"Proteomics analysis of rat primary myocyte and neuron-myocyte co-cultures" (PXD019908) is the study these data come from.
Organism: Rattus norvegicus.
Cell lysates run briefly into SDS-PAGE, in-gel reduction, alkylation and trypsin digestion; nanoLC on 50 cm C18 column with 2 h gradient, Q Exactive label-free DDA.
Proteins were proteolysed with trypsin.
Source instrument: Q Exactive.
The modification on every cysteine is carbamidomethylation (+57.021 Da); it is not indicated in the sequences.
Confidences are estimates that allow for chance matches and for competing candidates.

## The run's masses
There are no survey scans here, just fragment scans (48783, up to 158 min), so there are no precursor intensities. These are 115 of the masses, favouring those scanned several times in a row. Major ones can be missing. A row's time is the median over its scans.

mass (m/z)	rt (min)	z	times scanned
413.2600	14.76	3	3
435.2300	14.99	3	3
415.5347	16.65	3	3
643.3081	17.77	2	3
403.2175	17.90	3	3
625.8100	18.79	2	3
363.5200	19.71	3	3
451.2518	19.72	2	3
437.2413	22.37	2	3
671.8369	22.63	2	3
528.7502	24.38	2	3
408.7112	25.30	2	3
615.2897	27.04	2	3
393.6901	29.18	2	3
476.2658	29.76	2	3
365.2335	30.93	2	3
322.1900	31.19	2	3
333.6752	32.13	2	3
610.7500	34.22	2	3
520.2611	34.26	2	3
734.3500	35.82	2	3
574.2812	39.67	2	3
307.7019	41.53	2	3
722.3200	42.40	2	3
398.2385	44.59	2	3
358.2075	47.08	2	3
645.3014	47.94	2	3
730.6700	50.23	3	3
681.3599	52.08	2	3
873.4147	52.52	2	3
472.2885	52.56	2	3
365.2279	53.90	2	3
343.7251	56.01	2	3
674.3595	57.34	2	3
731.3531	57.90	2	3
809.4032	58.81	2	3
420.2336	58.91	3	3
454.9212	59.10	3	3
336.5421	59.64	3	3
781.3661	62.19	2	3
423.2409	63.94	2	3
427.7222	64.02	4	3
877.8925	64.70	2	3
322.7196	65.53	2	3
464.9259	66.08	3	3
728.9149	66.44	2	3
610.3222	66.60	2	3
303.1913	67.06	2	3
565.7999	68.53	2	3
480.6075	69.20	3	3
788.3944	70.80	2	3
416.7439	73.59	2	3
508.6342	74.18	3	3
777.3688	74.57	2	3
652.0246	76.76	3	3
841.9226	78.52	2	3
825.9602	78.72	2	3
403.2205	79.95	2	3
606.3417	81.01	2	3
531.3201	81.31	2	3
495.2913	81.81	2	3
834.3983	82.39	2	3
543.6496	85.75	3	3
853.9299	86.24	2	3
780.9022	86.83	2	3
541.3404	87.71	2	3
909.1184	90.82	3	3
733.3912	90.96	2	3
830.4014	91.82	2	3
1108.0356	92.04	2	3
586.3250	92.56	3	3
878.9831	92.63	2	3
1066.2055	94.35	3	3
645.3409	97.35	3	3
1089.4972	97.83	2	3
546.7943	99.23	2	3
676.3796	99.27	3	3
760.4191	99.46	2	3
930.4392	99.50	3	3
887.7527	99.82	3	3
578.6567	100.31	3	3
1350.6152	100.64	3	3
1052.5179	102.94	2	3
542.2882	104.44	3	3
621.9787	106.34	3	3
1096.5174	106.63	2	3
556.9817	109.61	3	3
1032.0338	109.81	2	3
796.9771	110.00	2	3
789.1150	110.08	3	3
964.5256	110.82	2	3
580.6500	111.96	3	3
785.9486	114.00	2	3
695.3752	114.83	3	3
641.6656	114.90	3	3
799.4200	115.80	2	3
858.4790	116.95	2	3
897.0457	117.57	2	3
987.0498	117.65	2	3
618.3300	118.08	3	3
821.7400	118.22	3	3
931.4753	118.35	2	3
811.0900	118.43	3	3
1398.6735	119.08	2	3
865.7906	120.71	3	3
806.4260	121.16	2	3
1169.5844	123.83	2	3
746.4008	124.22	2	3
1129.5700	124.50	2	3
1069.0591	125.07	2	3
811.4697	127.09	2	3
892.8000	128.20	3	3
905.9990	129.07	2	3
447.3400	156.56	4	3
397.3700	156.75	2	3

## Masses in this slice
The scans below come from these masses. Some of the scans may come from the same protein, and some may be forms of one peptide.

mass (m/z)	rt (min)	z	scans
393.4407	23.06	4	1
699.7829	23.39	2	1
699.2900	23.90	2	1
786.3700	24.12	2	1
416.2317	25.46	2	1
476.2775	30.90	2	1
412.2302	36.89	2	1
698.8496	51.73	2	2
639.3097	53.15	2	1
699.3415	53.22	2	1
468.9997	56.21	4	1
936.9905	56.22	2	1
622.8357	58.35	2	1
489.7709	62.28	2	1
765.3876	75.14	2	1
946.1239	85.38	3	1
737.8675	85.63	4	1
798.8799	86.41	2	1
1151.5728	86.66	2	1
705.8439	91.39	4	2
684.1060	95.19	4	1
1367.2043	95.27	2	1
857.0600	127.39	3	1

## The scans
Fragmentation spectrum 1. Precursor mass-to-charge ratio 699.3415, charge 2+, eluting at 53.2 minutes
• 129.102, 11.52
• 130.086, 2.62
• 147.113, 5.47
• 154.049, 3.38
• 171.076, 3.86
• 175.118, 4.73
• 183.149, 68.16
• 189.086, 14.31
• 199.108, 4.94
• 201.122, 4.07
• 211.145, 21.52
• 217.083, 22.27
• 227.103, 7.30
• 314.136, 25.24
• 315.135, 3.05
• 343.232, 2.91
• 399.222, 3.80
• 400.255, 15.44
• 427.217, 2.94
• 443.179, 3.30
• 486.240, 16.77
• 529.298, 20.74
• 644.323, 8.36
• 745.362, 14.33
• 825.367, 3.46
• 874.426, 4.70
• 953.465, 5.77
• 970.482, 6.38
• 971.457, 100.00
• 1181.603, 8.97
Candidate: SEPIPETN(deam)EGPVK
Conf.: 0.99
Protein: Protein disulfide-isomerase A3 (Pdia3, P11598)
Assigned peaks: 129.102 -> y1-H2O, 130.086 -> y1-NH3, 147.113 -> y1, 183.149 -> PI-CO internal, 189.086 -> a2, 199.108 -> EP-CO internal, 211.145 -> PI internal, 217.083 -> b2, 227.103 -> EP internal, 314.136 -> b3, 343.232 -> y3, 399.222 -> a4, 400.255 -> y4, 427.217 -> b4, 443.179 -> PETN(deam) internal, 486.240 -> y9 2+, 529.298 -> y5, 644.323 -> y6, 745.362 -> y7, 874.426 -> y8, 953.465 -> y9-H2O, 971.457 -> y9, 1181.603 -> y11

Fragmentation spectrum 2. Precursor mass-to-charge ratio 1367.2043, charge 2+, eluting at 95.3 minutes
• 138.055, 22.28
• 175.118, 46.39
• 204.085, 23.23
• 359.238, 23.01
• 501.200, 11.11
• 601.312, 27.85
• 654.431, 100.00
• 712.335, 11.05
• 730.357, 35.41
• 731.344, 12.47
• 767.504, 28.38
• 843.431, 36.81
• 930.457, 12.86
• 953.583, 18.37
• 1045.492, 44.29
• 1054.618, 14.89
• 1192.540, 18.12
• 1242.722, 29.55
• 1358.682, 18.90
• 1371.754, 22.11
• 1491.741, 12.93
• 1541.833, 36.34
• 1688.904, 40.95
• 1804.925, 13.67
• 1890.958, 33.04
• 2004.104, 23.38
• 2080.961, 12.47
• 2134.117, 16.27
Candidate: KTFSHELSDFGLESTTGEIPVVAIR
Conf.: 0.99
Protein: Protein disulfide-isomerase A3 (Pdia3, P11598)
Assigned peaks: 175.118 -> y1, 359.238 -> y3, 601.312 -> b5, 654.431 -> y6, 712.335 -> b6-H2O, 730.357 -> b6, 767.504 -> y7, 843.431 -> b7, 930.457 -> b8, 953.583 -> y9, 1045.492 -> b9, 1054.618 -> y10, 1192.540 -> b10, 1242.722 -> y12, 1358.682 -> precursor-NH3 2+, 1371.754 -> y13, 1541.833 -> y15, 1688.904 -> y16, 1890.958 -> y18, 2004.104 -> y19

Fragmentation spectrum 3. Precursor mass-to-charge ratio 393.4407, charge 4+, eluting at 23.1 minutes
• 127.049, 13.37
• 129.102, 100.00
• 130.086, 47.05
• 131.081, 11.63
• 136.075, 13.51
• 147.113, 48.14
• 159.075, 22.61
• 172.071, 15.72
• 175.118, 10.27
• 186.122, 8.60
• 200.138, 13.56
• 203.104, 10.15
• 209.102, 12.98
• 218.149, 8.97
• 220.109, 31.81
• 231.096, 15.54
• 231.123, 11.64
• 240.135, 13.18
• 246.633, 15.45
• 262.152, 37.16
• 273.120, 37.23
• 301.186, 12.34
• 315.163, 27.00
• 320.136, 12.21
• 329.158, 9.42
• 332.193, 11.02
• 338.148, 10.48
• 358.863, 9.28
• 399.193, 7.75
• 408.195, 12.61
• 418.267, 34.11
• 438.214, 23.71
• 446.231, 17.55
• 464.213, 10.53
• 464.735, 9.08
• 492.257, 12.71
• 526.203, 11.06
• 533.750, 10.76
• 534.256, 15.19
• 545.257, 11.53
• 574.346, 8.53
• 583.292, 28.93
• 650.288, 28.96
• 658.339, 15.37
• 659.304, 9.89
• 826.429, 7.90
Candidate: TGNLTEEDKHNNAK
Conf.: 0.99
Protein: Plastin-3 (Pls3, Q63598)
Assigned peaks: 129.102 -> y1-H2O, 130.086 -> y1-NH3, 131.081 -> a2, 147.113 -> y1, 159.075 -> b2, 200.138 -> y2-H2O, 218.149 -> y2, 273.120 -> b3, 315.163 -> y3-NH3, 332.193 -> y3, 446.231 -> y4, 533.750 -> y9-H2O 2+, 583.292 -> y5, 826.429 -> y7

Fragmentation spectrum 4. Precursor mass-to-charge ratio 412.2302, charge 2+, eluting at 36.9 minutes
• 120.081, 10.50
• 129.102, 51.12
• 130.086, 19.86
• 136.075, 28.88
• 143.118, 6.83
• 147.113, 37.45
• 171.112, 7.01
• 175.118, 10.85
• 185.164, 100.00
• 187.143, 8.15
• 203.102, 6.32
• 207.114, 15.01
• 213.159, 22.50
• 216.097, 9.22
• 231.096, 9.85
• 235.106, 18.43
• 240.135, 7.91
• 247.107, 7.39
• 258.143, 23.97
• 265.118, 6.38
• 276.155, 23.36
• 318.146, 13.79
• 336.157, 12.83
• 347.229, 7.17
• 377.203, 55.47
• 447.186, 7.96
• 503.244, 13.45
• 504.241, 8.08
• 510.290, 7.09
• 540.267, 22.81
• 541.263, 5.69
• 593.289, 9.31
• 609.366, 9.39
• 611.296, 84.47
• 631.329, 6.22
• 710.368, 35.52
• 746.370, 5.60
Candidate: IVAYTEK
Conf.: 0.99
Protein: Protein disulfide-isomerase A3 (Pdia3, P11598)
Assigned peaks: 129.102 -> y1-H2O, 130.086 -> y1-NH3, 136.075 -> immonium Y, 143.118 -> VA-CO internal, 147.113 -> y1, 171.112 -> VA internal, 185.164 -> a2, 203.102 -> TE-CO internal, 207.114 -> AY-CO internal, 213.159 -> b2, 231.096 -> TE internal, 235.106 -> AY internal, 247.107 -> YT-H2O internal, 258.143 -> y2-H2O, 265.118 -> YT internal, 276.155 -> y2, 318.146 -> AYT-H2O internal, 336.157 -> AYT internal, 377.203 -> y3, 540.267 -> y4, 593.289 -> y5-H2O, 611.296 -> y5, 710.368 -> y6

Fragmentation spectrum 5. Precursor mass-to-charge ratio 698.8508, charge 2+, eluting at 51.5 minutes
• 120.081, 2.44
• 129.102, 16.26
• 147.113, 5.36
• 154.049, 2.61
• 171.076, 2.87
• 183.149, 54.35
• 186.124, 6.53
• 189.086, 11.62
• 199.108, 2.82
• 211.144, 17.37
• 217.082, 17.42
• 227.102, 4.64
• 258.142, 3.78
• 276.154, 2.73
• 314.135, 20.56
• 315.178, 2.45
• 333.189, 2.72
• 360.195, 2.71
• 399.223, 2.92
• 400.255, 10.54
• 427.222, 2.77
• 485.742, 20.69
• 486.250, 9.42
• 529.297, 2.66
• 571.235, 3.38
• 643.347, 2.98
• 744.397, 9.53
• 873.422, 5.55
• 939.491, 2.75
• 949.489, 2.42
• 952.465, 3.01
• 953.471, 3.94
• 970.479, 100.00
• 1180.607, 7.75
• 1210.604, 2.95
Compared with scan 1, the neutral mass is about 0.98 Da lighter. Shared peaks include scan 1's b2, b3, b4, y1, y4 and y5. Moved by the same mass, divided by the ion's charge: scan 1's y6 to 643.347, y7 to 744.397, y9 to 970.479, y9 2+ to 485.742, y11 to 1180.607.
Candidate: SEPIPETNEGPVK
Conf.: 0.99
Protein: Protein disulfide-isomerase A3 (Pdia3, P11598)
Assigned peaks: 129.102 -> y1-H2O, 147.113 -> y1, 183.149 -> PI-CO internal, 189.086 -> a2, 199.108 -> EP-CO internal, 211.144 -> PI internal, 217.082 -> b2, 227.102 -> EP internal, 314.135 -> b3, 399.223 -> a4, 400.255 -> y4, 427.222 -> b4, 485.742 -> y9 2+, 529.297 -> y5, 571.235 -> PETNE internal, 643.347 -> y6, 744.397 -> y7, 873.422 -> y8, 952.465 -> y9-H2O, 953.471 -> y9-NH3, 970.479 -> y9, 1180.607 -> y11

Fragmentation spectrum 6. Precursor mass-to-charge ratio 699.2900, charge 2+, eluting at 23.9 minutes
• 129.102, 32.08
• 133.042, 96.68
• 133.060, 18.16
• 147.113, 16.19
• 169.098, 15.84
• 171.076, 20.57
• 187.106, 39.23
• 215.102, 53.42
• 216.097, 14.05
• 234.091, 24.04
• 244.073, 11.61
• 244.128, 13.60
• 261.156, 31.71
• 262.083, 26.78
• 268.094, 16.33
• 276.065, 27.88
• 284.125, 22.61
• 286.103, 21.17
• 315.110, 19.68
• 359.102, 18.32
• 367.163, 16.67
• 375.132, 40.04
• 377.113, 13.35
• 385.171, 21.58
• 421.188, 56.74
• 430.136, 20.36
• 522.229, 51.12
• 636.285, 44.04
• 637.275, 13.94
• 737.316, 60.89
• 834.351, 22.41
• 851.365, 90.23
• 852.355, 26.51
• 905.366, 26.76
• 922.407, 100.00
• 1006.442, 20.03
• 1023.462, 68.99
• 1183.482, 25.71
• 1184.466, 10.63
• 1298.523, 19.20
Candidate: VDCTANTNTCNK
Conf.: 0.99
Protein: Protein disulfide-isomerase A3 (Pdia3, P11598)
Assigned peaks: 129.102 -> y1-H2O, 133.042 -> immonium C(cam), 147.113 -> y1, 187.106 -> a2, 215.102 -> b2, 216.097 -> NT internal, 234.091 -> CT-CO internal, 244.073 -> CT-H2O internal, 244.128 -> y2-NH3, 261.156 -> y2, 262.083 -> CT internal, 276.065 -> DC internal, 359.102 -> DCT-H2O internal, 375.132 -> b3, 377.113 -> DCT internal, 421.188 -> y3, 522.229 -> y4, 636.285 -> y5, 737.316 -> y6, 834.351 -> y7-NH3, 851.365 -> y7, 905.366 -> y8-NH3, 922.407 -> y8, 1006.442 -> y9-NH3, 1023.462 -> y9, 1183.482 -> y10, 1298.523 -> y11

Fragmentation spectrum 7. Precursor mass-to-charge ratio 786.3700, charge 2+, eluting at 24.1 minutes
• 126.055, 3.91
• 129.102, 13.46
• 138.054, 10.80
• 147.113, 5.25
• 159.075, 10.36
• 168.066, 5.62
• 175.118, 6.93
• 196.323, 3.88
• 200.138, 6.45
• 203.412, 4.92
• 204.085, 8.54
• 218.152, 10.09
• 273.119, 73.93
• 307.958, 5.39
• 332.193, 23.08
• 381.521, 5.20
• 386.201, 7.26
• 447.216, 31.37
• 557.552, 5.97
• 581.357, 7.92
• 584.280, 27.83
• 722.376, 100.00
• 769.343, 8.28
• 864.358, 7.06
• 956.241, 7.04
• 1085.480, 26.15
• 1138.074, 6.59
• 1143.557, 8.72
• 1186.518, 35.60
Against scan 3, the neutral mass is about 0.99 Da heavier. Recurring here: that scan's b2, b3, y1, y2 and y3. Moved by the same mass: scan 3's y4 to 447.216, y5 to 584.280.
Candidate: TGNLTEEDKHN(deam)NAK
Conf.: 0.95
Also possible: TGNLTEEDKHNN(deam)AK, 0.05
Protein: Plastin-3 (Pls3, Q63598)
Assigned peaks for the first candidate: 129.102 -> y1-H2O, 147.113 -> y1, 159.075 -> b2, 200.138 -> y2-H2O, 218.152 -> y2, 273.119 -> b3, 332.193 -> y3, 386.201 -> b4, 447.216 -> y4, 584.280 -> y5, 1085.480 -> y9, 1186.518 -> y10

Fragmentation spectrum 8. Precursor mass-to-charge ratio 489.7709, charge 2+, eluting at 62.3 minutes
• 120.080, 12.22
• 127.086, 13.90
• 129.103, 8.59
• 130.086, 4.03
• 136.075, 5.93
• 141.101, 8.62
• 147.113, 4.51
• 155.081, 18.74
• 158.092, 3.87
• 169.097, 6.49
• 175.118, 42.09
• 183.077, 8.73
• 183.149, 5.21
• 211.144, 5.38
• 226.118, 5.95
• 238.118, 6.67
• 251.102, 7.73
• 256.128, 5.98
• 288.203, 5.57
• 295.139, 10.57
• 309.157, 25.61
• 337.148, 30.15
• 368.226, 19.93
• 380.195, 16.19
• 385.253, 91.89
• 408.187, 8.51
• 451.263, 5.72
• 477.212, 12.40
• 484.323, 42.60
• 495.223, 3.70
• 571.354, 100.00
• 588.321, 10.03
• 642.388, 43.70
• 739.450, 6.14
Candidate: (pyro)-QAGPASVPLR
Conf.: 0.99
Protein: Protein disulfide-isomerase A3 (Pdia3, P11598)
Assigned peaks: 141.101 -> PA-CO internal, 155.081 -> a2, 158.092 -> y1-NH3, 169.097 -> PA internal, 175.118 -> y1, 183.077 -> b2, 183.149 -> PL-CO internal, 211.144 -> PL internal, 226.118 -> AGP internal, 238.118 -> PAS-H2O internal, 256.128 -> PAS internal, 288.203 -> y2, 309.157 -> a4, 337.148 -> b4, 368.226 -> y3-NH3, 385.253 -> y3, 408.187 -> b5, 477.212 -> b6-H2O, 484.323 -> y4, 495.223 -> b6, 571.354 -> y5, 642.388 -> y6, 739.450 -> y7

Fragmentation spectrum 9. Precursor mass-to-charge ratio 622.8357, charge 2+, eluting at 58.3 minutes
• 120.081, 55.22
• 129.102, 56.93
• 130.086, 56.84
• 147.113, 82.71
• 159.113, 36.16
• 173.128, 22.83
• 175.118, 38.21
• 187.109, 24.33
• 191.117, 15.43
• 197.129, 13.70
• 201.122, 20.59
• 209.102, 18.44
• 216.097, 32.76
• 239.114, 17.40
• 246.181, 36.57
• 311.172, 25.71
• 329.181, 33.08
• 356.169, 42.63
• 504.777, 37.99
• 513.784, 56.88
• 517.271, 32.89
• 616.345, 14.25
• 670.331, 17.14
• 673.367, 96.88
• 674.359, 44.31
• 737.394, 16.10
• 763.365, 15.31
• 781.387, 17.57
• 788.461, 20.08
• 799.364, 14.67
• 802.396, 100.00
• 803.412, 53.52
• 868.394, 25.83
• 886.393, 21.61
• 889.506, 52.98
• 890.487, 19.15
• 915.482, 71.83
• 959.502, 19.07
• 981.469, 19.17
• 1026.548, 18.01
Candidate: FAHTNVESLVK
Conf.: 0.99
Protein: Protein disulfide-isomerase A3 (Pdia3, P11598)
Assigned peaks: 120.081 -> immonium F, 129.102 -> y1-H2O, 130.086 -> y1-NH3, 147.113 -> y1, 173.128 -> SL-CO internal, 191.117 -> a2, 201.122 -> SL internal, 209.102 -> AH internal, 216.097 -> TN internal, 239.114 -> HT internal, 246.181 -> y2, 356.169 -> b3, 504.777 -> y9-H2O 2+, 513.784 -> y9 2+, 670.331 -> b6, 788.461 -> y7, 799.364 -> b7, 868.394 -> b8-H2O, 886.393 -> b8, 889.506 -> y8, 981.469 -> b9-H2O, 1026.548 -> y9

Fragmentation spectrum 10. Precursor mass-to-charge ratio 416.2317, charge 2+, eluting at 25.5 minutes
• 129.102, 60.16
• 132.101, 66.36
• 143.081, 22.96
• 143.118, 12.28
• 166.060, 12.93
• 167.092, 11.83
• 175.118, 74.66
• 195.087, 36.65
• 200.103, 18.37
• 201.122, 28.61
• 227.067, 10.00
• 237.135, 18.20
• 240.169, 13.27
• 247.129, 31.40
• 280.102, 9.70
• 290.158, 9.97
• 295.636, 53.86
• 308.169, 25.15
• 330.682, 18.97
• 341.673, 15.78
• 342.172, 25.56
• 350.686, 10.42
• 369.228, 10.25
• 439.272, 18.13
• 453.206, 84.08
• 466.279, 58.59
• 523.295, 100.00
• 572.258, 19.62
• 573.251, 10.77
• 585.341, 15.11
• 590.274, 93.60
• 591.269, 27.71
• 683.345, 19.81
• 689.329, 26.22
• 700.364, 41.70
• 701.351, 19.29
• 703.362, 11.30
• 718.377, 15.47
Candidate: KKAQEDL
Conf.: 0.95
Protein: Protein disulfide-isomerase A3 (Pdia3, P11598)
Assigned peaks: 132.101 -> y1, 240.169 -> b2-NH3, 247.129 -> y2, 342.172 -> b6-NH3 2+, 350.686 -> b6 2+, 439.272 -> b4-NH3, 585.341 -> b5, 683.345 -> b6-NH3, 700.364 -> b6, 703.362 -> y6

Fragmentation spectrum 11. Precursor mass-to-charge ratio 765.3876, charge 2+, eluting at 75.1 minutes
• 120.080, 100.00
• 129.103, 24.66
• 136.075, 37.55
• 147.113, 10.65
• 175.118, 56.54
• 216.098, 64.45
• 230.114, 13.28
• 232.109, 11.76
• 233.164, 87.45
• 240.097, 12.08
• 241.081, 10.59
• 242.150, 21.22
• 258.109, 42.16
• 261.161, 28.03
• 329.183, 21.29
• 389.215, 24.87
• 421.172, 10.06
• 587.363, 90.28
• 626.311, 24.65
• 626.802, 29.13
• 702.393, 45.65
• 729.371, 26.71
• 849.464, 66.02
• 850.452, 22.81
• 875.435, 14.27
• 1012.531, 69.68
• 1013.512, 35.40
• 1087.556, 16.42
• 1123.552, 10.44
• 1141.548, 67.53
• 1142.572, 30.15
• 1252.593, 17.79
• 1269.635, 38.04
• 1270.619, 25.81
Candidate: FLQEYFDGNLKR
Conf.: 0.99
Protein: Protein disulfide-isomerase A3 (Pdia3, P11598)
Assigned peaks: 120.080 -> immonium F, 136.075 -> immonium Y, 175.118 -> y1, 230.114 -> QE-CO internal, 233.164 -> a2, 240.097 -> QE-H2O internal, 242.150 -> LQ internal, 258.109 -> QE internal, 261.161 -> b2, 389.215 -> b3, 421.172 -> QEY internal, 587.363 -> y5, 626.311 -> y10-H2O 2+, 626.802 -> y10-NH3 2+, 702.393 -> y6, 849.464 -> y7, 1012.531 -> y8, 1123.552 -> y9-H2O, 1141.548 -> y9, 1252.593 -> y10-NH3, 1269.635 -> y10

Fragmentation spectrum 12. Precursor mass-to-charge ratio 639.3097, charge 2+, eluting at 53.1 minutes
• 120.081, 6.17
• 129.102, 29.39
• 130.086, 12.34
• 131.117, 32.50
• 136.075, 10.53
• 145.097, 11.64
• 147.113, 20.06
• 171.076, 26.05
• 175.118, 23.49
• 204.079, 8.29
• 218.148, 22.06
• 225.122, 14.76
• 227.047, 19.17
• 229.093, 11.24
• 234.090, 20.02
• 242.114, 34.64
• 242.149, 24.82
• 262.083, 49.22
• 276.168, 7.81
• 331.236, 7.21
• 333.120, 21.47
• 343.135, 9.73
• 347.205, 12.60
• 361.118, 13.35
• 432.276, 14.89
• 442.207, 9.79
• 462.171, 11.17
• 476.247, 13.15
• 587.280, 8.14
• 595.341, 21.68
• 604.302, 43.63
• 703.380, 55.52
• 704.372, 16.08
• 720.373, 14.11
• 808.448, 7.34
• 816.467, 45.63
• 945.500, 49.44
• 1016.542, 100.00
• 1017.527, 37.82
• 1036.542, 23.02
Candidate: TCAELVQEATR
Conf.: 0.99
Protein: Deaminated glutathione amidase (Nit1, Q7TQ94)
Assigned peaks: 175.118 -> y1, 234.090 -> a2, 262.083 -> b2, 276.168 -> y2, 333.120 -> b3, 347.205 -> y3, 361.118 -> CAE internal, 462.171 -> b4, 476.247 -> y4, 587.280 -> y5-NH3, 604.302 -> y5, 703.380 -> y6, 816.467 -> y7, 945.500 -> y8, 1016.542 -> y9

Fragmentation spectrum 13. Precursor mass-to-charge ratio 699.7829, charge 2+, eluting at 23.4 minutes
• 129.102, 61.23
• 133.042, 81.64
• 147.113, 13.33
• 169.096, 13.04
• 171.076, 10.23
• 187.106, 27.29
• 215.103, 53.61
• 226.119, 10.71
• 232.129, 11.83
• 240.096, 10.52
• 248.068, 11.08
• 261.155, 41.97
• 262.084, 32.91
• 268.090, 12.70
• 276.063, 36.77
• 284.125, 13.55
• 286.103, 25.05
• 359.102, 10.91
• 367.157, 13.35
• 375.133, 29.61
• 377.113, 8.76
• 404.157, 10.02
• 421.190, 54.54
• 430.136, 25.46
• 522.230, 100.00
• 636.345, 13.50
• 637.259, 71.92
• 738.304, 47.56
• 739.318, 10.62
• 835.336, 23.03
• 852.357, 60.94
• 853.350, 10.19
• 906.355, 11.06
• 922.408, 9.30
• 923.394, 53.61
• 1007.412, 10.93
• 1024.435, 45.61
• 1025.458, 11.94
Compared with scan 6, this peptide measures about 0.99 Da heavier. The peaks in common include scan 6's b2, b3, y1, y2, y3 and y4. Moved by the same mass: scan 6's y5 to 637.259, y6 to 738.304, y7 to 852.357, y8 to 923.394, y9 to 1024.435.
Candidate: VDCTANTN(deam)TCNK
Conf.: 0.98
Protein: Protein disulfide-isomerase A3 (Pdia3, P11598)
Assigned peaks: 129.102 -> y1-H2O, 133.042 -> immonium C(cam), 147.113 -> y1, 187.106 -> a2, 215.103 -> b2, 248.068 -> DC-CO internal, 261.155 -> y2, 262.084 -> CT internal, 276.063 -> DC internal, 359.102 -> DCT-H2O internal, 375.133 -> b3, 377.113 -> DCT internal, 404.157 -> y3-NH3, 421.190 -> y3, 522.230 -> y4, 637.259 -> y5, 738.304 -> y6, 835.336 -> y7-NH3, 852.357 -> y7, 906.355 -> y8-NH3, 923.394 -> y8, 1007.412 -> y9-NH3, 1024.435 -> y9

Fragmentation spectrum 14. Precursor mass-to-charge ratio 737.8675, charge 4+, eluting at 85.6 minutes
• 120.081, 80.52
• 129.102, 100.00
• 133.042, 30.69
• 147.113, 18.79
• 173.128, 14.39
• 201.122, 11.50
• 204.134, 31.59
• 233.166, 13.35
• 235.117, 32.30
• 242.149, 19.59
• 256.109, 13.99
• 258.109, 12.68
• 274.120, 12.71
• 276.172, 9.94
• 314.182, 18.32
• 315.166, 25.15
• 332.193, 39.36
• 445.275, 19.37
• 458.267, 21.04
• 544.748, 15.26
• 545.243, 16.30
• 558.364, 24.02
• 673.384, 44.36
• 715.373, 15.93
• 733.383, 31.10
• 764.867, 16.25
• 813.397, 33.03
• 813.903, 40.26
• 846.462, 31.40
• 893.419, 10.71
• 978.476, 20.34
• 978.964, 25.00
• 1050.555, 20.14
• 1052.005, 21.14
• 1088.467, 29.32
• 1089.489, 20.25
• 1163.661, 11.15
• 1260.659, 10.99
Candidate: KFIQESIFGLCPHMTEDNKDLIQGK
Conf.: 0.99
Protein: Protein disulfide-isomerase A3 (Pdia3, P11598)
Assigned peaks: 120.081 -> immonium F, 129.102 -> y1-H2O, 133.042 -> immonium C(cam), 147.113 -> y1, 173.128 -> SI-CO internal, 201.122 -> SI internal, 204.134 -> y2, 235.117 -> PH internal, 242.149 -> IQ internal, 258.109 -> QE internal, 274.120 -> LC internal, 276.172 -> b2, 314.182 -> y3-H2O, 315.166 -> y3-NH3, 332.193 -> y3, 445.275 -> y4, 458.267 -> y8 2+, 558.364 -> y5, 673.384 -> y6, 715.373 -> b6-H2O, 733.383 -> b6, 764.867 -> y13 2+, 813.397 -> y14 2+, 813.903 -> y14 2+ M+1, 846.462 -> b7, 893.419 -> y15 2+, 978.476 -> y17 2+, 1050.555 -> b9, 1052.005 -> y18 2+, 1163.661 -> b10, 1260.659 -> y11

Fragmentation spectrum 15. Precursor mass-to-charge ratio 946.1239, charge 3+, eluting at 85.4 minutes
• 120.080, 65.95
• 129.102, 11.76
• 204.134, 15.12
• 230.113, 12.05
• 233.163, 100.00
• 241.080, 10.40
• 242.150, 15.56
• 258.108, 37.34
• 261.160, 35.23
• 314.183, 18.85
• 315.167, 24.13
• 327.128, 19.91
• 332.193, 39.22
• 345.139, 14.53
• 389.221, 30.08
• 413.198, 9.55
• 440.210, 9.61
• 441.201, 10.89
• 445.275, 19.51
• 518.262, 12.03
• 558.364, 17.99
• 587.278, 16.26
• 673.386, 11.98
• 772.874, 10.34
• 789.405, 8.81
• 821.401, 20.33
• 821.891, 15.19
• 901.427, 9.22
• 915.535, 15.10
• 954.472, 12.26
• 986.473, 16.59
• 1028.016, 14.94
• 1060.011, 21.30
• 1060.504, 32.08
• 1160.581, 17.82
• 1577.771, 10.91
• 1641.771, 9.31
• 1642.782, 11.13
Relative to scan 14, the neutral mass is about 112.09 Da lighter. The peaks in common include that scan's y2, y3, y4, y5 and y6.
Candidate: FIQESIFGLCPHM(ox)TEDNKDLIQGK
Conf.: 0.99
Protein: Protein disulfide-isomerase A3 (Pdia3, P11598)
Assigned peaks: 120.080 -> immonium F, 129.102 -> y1-H2O, 204.134 -> y2, 230.113 -> QE-CO internal, 233.163 -> a2, 242.150 -> IQ internal, 258.108 -> QE internal, 261.160 -> b2, 314.183 -> y3-H2O, 315.167 -> y3-NH3, 327.128 -> QES-H2O internal, 332.193 -> y3, 345.139 -> QES internal, 389.221 -> b3, 445.275 -> y4, 518.262 -> b4, 558.364 -> y5, 587.278 -> b5-H2O, 673.386 -> y6, 772.874 -> y13 2+, 789.405 -> y14-CH4SO 2+, 821.401 -> y14 2+, 901.427 -> y15 2+, 915.535 -> y8, 954.472 -> y17-CH4SO 2+, 986.473 -> y17 2+, 1060.011 -> y18 2+, 1060.504 -> y18 2+ M+1, 1641.771 -> y14, 1642.782 -> y14 M+1

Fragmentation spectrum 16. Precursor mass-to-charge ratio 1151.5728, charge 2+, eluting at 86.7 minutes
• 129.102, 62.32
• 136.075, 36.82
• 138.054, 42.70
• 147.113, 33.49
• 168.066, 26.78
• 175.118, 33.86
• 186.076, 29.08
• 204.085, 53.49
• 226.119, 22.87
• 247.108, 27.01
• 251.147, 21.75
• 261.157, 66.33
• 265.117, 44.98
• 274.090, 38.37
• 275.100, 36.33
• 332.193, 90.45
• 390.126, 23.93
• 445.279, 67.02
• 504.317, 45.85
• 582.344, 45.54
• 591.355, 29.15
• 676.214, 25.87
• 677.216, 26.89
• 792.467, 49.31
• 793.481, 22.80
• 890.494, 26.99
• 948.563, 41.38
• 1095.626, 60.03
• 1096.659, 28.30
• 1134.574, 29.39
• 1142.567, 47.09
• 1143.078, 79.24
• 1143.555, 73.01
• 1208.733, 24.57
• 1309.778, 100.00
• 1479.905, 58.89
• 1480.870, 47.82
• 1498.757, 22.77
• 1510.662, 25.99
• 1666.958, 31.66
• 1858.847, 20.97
Candidate: EYDDNGEGITIFRPLHLANK
Conf.: 0.99
Protein: Protein disulfide-isomerase A3 (Pdia3, P11598)
Assigned peaks: 129.102 -> y1-H2O, 136.075 -> immonium Y, 147.113 -> y1, 261.157 -> y2, 265.117 -> a2, 275.100 -> b2-H2O, 332.193 -> y3, 390.126 -> b3-H2O, 445.279 -> y4, 582.344 -> y5, 676.214 -> b6-H2O, 677.216 -> b6-NH3, 792.467 -> y7, 890.494 -> y16 2+, 948.563 -> y8, 1095.626 -> y9, 1142.567 -> precursor-H2O 2+, 1143.078 -> precursor-NH3 2+, 1208.733 -> y10, 1309.778 -> y11, 1479.905 -> y13, 1510.662 -> b13

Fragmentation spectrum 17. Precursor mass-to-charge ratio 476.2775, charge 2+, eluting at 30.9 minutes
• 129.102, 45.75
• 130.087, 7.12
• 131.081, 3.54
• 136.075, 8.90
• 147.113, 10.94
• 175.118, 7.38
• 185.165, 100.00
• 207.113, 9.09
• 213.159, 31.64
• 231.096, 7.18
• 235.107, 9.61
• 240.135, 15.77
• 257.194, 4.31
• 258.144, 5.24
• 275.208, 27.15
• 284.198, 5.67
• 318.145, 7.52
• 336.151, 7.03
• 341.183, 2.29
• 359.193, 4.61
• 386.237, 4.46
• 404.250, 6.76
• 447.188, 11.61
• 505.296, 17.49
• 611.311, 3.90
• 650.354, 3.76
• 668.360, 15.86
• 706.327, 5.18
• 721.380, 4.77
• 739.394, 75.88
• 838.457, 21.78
Against scan 4, the neutral mass is about 128.09 Da heavier. Recurring here: that scan's b2 and y1. Shifted by that mass: scan 4's y2 to 404.250 (y3 here), y3 to 505.296 (y4 here), y4 to 668.360 (y5 here), y5 to 739.394 (y6 here), y6 to 838.457 (y7 here).
Candidate: IVAYTEKK
Conf.: 0.99
Protein: Protein disulfide-isomerase A3 (Pdia3, P11598)
Assigned peaks: 129.102 -> y1-H2O, 130.087 -> y1-NH3, 136.075 -> immonium Y, 147.113 -> y1, 185.165 -> a2, 207.113 -> AY-CO internal, 213.159 -> b2, 231.096 -> TE internal, 235.107 -> AY internal, 240.135 -> EK-H2O internal, 258.144 -> EK internal, 275.208 -> y2, 284.198 -> b3, 341.183 -> TEK-H2O internal, 359.193 -> TEK internal, 386.237 -> y3-H2O, 404.250 -> y3, 505.296 -> y4, 650.354 -> y5-H2O, 668.360 -> y5, 721.380 -> y6-H2O, 739.394 -> y6, 838.457 -> y7

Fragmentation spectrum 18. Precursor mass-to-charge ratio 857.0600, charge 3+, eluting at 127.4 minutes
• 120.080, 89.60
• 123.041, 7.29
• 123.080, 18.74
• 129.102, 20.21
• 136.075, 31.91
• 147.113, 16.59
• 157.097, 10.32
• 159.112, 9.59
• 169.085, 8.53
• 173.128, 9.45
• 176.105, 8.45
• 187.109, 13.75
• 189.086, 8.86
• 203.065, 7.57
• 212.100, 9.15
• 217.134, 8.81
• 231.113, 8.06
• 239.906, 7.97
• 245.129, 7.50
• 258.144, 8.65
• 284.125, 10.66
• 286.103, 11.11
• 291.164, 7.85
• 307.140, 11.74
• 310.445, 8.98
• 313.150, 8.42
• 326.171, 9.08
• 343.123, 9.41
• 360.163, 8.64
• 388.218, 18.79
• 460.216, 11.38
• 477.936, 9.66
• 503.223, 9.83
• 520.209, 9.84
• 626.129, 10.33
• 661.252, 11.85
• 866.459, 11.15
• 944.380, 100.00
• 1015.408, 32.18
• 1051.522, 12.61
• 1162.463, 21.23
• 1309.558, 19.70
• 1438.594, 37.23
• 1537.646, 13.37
Candidate: VSDTGSAGLMLVEFFAPWCGHCK
Conf.: 0.90
Protein: Protein disulfide-isomerase A3 (Pdia3, P11598)
Assigned peaks: 120.080 -> immonium F, 129.102 -> y1-H2O, 147.113 -> y1, 159.112 -> a2, 187.109 -> b2, 203.065 -> SD internal, 217.134 -> LM-CO internal, 245.129 -> LM internal, 284.125 -> b3-H2O, 307.140 -> y2, 661.252 -> y5, 944.380 -> y7, 1015.408 -> y8, 1162.463 -> y9, 1309.558 -> y10, 1438.594 -> y11, 1537.646 -> y12

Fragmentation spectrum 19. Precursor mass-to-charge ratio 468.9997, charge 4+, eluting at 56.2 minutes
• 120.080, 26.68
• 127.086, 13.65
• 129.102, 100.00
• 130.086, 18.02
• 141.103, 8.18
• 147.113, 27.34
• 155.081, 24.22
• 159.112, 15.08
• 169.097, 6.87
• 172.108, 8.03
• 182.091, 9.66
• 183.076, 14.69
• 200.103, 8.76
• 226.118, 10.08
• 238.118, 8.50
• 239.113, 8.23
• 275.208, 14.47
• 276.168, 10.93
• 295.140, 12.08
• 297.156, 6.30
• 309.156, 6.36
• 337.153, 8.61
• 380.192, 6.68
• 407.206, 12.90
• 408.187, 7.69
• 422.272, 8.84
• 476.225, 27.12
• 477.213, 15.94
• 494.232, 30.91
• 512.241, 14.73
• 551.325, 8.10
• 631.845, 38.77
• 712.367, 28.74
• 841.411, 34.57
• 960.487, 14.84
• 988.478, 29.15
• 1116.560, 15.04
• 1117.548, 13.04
Candidate: QAGPASVPLRTEDEFKK
Conf.: 0.90
Protein: Protein disulfide-isomerase A3 (Pdia3, P11598)
Assigned peaks: 120.080 -> immonium F, 127.086 -> GP-CO internal, 129.102 -> y1-H2O, 130.086 -> y1-NH3, 141.103 -> PA-CO internal, 147.113 -> y1, 155.081 -> GP internal, 169.097 -> PA internal, 172.108 -> a2, 182.091 -> b2-H2O, 183.076 -> b2-NH3, 200.103 -> b2, 226.118 -> AGP internal, 239.113 -> b3-H2O, 275.208 -> y2, 276.168 -> y4 2+, 297.156 -> AGPA internal, 337.153 -> b4-NH3, 407.206 -> b5-H2O, 408.187 -> b5-NH3, 422.272 -> y3, 494.232 -> b6-H2O, 512.241 -> b6, 551.325 -> y4, 631.845 -> y10 2+, 712.367 -> PLRTED internal

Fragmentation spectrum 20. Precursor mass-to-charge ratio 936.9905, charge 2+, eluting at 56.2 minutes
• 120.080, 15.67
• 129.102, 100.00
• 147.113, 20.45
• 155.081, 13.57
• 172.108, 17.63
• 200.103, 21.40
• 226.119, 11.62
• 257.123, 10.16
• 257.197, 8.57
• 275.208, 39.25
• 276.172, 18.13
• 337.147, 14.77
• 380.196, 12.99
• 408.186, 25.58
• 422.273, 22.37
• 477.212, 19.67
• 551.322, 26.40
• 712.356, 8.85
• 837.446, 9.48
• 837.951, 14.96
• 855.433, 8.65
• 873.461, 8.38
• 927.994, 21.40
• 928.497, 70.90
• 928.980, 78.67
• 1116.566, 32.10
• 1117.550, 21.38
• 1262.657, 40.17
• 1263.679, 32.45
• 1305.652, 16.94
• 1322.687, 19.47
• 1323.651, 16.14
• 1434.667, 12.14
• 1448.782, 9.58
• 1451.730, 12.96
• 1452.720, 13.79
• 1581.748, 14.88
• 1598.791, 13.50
Same neutral mass as scan 19, in a different charge state and at about the same time. The peaks in common include scan 19's b2, y1, y2, y3 and y4.
Candidate: QAGPASVPLRTEDEFKK
Conf.: 0.99
Protein: Protein disulfide-isomerase A3 (Pdia3, P11598)
Assigned peaks: 120.080 -> immonium F, 129.102 -> y1-H2O, 147.113 -> y1, 155.081 -> GP internal, 172.108 -> a2, 200.103 -> b2, 226.119 -> AGP internal, 257.123 -> b3, 257.197 -> y2-H2O, 275.208 -> y2, 276.172 -> FK internal, 337.147 -> b4-NH3, 408.186 -> b5-NH3, 422.273 -> y3, 551.322 -> y4, 837.446 -> y15 2+, 837.951 -> y15 2+ M+1, 855.433 -> b16-NH3 2+, 927.994 -> precursor-H2O 2+, 928.497 -> precursor-NH3 2+, 1262.657 -> y10, 1305.652 -> b13-NH3, 1322.687 -> b13, 1434.667 -> b14-NH3, 1448.782 -> y12, 1451.730 -> b14, 1581.748 -> b15-NH3, 1598.791 -> b15

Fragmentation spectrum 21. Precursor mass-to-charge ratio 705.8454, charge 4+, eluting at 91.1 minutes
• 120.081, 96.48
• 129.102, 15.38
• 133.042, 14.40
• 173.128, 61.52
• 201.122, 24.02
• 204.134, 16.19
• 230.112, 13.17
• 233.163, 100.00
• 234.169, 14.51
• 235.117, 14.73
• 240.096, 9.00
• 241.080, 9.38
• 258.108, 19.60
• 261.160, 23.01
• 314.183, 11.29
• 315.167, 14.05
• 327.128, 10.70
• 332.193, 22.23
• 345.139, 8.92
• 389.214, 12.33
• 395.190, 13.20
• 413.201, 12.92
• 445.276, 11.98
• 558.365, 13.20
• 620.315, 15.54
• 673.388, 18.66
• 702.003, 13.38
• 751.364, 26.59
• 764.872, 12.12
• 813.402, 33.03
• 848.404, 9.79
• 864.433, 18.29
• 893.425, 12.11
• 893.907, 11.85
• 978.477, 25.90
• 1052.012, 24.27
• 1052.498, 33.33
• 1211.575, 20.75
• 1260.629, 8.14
Against scan 15, this peptide measures about 16.00 Da lighter. Recurring here: that scan's b2, b3, y2, y3, y4, y5 and y6. Moved by the same mass, divided by the ion's charge: that scan's y13 2+ to 764.872, y14 2+ to 813.402, y15 2+ to 893.425, y17 2+ to 978.477, y18 2+ to 1052.012.
Candidate: FIQESIFGLCPHMTEDNKDLIQGK
Conf.: 0.99
Protein: Protein disulfide-isomerase A3 (Pdia3, P11598)
Assigned peaks: 120.081 -> immonium F, 129.102 -> y1-H2O, 133.042 -> immonium C(cam), 173.128 -> SI-CO internal, 201.122 -> SI internal, 204.134 -> y2, 230.112 -> QE-CO internal, 233.163 -> a2, 235.117 -> PH internal, 240.096 -> QE-H2O internal, 258.108 -> QE internal, 261.160 -> b2, 314.183 -> y3-H2O, 315.167 -> y3-NH3, 327.128 -> QES-H2O internal, 332.193 -> y3, 345.139 -> QES internal, 389.214 -> b3, 445.276 -> y4, 558.365 -> y5, 673.388 -> y6, 764.872 -> y13 2+, 813.402 -> y14 2+, 848.404 -> b7-NH3, 893.425 -> y15 2+, 978.477 -> y17 2+, 1052.012 -> y18 2+, 1260.629 -> y11

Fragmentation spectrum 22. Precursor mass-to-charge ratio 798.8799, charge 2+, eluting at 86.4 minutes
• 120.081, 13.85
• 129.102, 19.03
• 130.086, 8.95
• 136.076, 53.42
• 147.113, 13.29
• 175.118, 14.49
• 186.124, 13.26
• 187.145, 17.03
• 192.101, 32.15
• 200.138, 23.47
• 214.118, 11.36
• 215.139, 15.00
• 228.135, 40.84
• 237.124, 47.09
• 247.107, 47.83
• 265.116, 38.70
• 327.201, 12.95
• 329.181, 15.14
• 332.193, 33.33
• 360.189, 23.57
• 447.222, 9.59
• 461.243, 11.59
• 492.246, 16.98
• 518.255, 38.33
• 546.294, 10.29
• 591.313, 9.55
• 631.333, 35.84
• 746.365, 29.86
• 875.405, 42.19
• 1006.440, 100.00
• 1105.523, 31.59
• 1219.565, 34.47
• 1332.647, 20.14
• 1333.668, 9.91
Candidate: YTLNVMEDLGEGQK
Conf.: 0.99
Protein: Plastin-3 (Pls3, Q63598)
Assigned peaks: 129.102 -> y1-H2O, 130.086 -> y1-NH3, 136.076 -> immonium Y, 147.113 -> y1, 186.124 -> NV-CO internal, 187.145 -> TL-CO internal, 200.138 -> LN-CO internal, 214.118 -> NV internal, 215.139 -> TL internal, 228.135 -> LN internal, 237.124 -> a2, 247.107 -> b2-H2O, 265.116 -> b2, 327.201 -> LNV internal, 329.181 -> TLN internal, 332.193 -> y3, 360.189 -> b3-H2O, 461.243 -> y4, 492.246 -> b4, 518.255 -> y5, 591.313 -> b5, 631.333 -> y6, 746.365 -> y7, 875.405 -> y8, 1006.440 -> y9, 1105.523 -> y10, 1219.565 -> y11, 1332.647 -> y12

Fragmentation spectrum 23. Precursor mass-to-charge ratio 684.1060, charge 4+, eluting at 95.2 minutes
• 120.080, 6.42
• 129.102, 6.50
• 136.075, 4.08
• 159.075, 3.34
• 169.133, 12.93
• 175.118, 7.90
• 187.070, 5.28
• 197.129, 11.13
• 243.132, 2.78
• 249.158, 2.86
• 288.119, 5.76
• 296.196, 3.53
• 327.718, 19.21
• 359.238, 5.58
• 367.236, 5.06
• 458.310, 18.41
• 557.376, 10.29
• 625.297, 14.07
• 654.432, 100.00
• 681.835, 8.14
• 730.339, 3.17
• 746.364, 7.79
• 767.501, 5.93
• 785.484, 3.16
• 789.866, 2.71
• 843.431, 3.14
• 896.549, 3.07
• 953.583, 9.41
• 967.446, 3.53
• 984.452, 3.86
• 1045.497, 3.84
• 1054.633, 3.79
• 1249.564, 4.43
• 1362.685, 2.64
Same neutral mass as scan 2, in a different charge state and at about the same time. The peaks in common include scan 2's b7, b9, y1, y3, y6, y7, y9 and y10.
Candidate: KTFSHELSDFGLESTTGEIPVVAIR
Conf.: 0.99
Protein: Protein disulfide-isomerase A3 (Pdia3, P11598)
Assigned peaks: 120.080 -> immonium F, 159.075 -> TG internal, 169.133 -> PV-CO internal, 175.118 -> y1, 187.070 -> GE internal, 197.129 -> PV internal, 243.132 -> EL internal, 288.119 -> TGE internal, 296.196 -> PVV internal, 327.718 -> y6 2+, 359.238 -> y3, 367.236 -> PVVA internal, 458.310 -> y4, 557.376 -> y5, 625.297 -> b11 2+, 654.432 -> y6, 681.835 -> b12 2+, 730.339 -> b6, 746.364 -> b13 2+, 767.501 -> y7, 789.866 -> b14 2+, 843.431 -> b7, 896.549 -> y8, 953.583 -> y9, 1045.497 -> b9, 1054.633 -> y10, 1249.564 -> b11, 1362.685 -> b12

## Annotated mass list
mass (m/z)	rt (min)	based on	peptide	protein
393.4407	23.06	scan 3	TGNLTEEDKHNNAK	Pls3
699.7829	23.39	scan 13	VDCTANTN(deam)TCNK	Pdia3
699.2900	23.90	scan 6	VDCTANTNTCNK	Pdia3
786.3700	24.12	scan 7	TGNLTEEDKHN(deam)NAK (site uncertain)	Pls3
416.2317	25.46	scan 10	KKAQEDL	Pdia3
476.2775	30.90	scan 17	IVAYTEKK	Pdia3
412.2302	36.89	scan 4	IVAYTEK	Pdia3
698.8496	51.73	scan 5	SEPIPETNEGPVK	Pdia3
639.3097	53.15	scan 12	TCAELVQEATR	Nit1
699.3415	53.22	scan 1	SEPIPETN(deam)EGPVK	Pdia3
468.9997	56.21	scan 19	QAGPASVPLRTEDEFKK	Pdia3
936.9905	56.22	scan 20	QAGPASVPLRTEDEFKK	Pdia3
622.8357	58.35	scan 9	FAHTNVESLVK	Pdia3
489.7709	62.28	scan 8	(pyro)-QAGPASVPLR	Pdia3
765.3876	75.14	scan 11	FLQEYFDGNLKR	Pdia3
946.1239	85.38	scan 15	FIQESIFGLCPHM(ox)TEDNKDLIQGK	Pdia3
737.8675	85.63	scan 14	KFIQESIFGLCPHMTEDNKDLIQGK	Pdia3
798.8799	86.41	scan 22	YTLNVMEDLGEGQK	Pls3
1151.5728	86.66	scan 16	EYDDNGEGITIFRPLHLANK	Pdia3
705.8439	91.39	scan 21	FIQESIFGLCPHMTEDNKDLIQGK	Pdia3
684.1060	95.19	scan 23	KTFSHELSDFGLESTTGEIPVVAIR	Pdia3
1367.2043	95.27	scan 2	KTFSHELSDFGLESTTGEIPVVAIR	Pdia3
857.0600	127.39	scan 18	VSDTGSAGLMLVEFFAPWCGHCK	Pdia3

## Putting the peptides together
- Scans 1, 2, 4, 5, 6, 8, 9, 10, 11, 13, 14, 15, 16, 17, 18, 19, 20, 21 and 23: 14 peptides of Protein disulfide-isomerase A3 (Pdia3, P11598). These scans cover residues 39-61, 83-94, 131-147, 184-214, 219-226, 234-258, 305-329, 352-363, 367-379 and 499-505 of its 505 residues.
- Scans 3, 7 and 22: 2 peptides of Plastin-3 (Pls3, Q63598). These scans cover residues 505-518 and 574-587 of its 630 residues.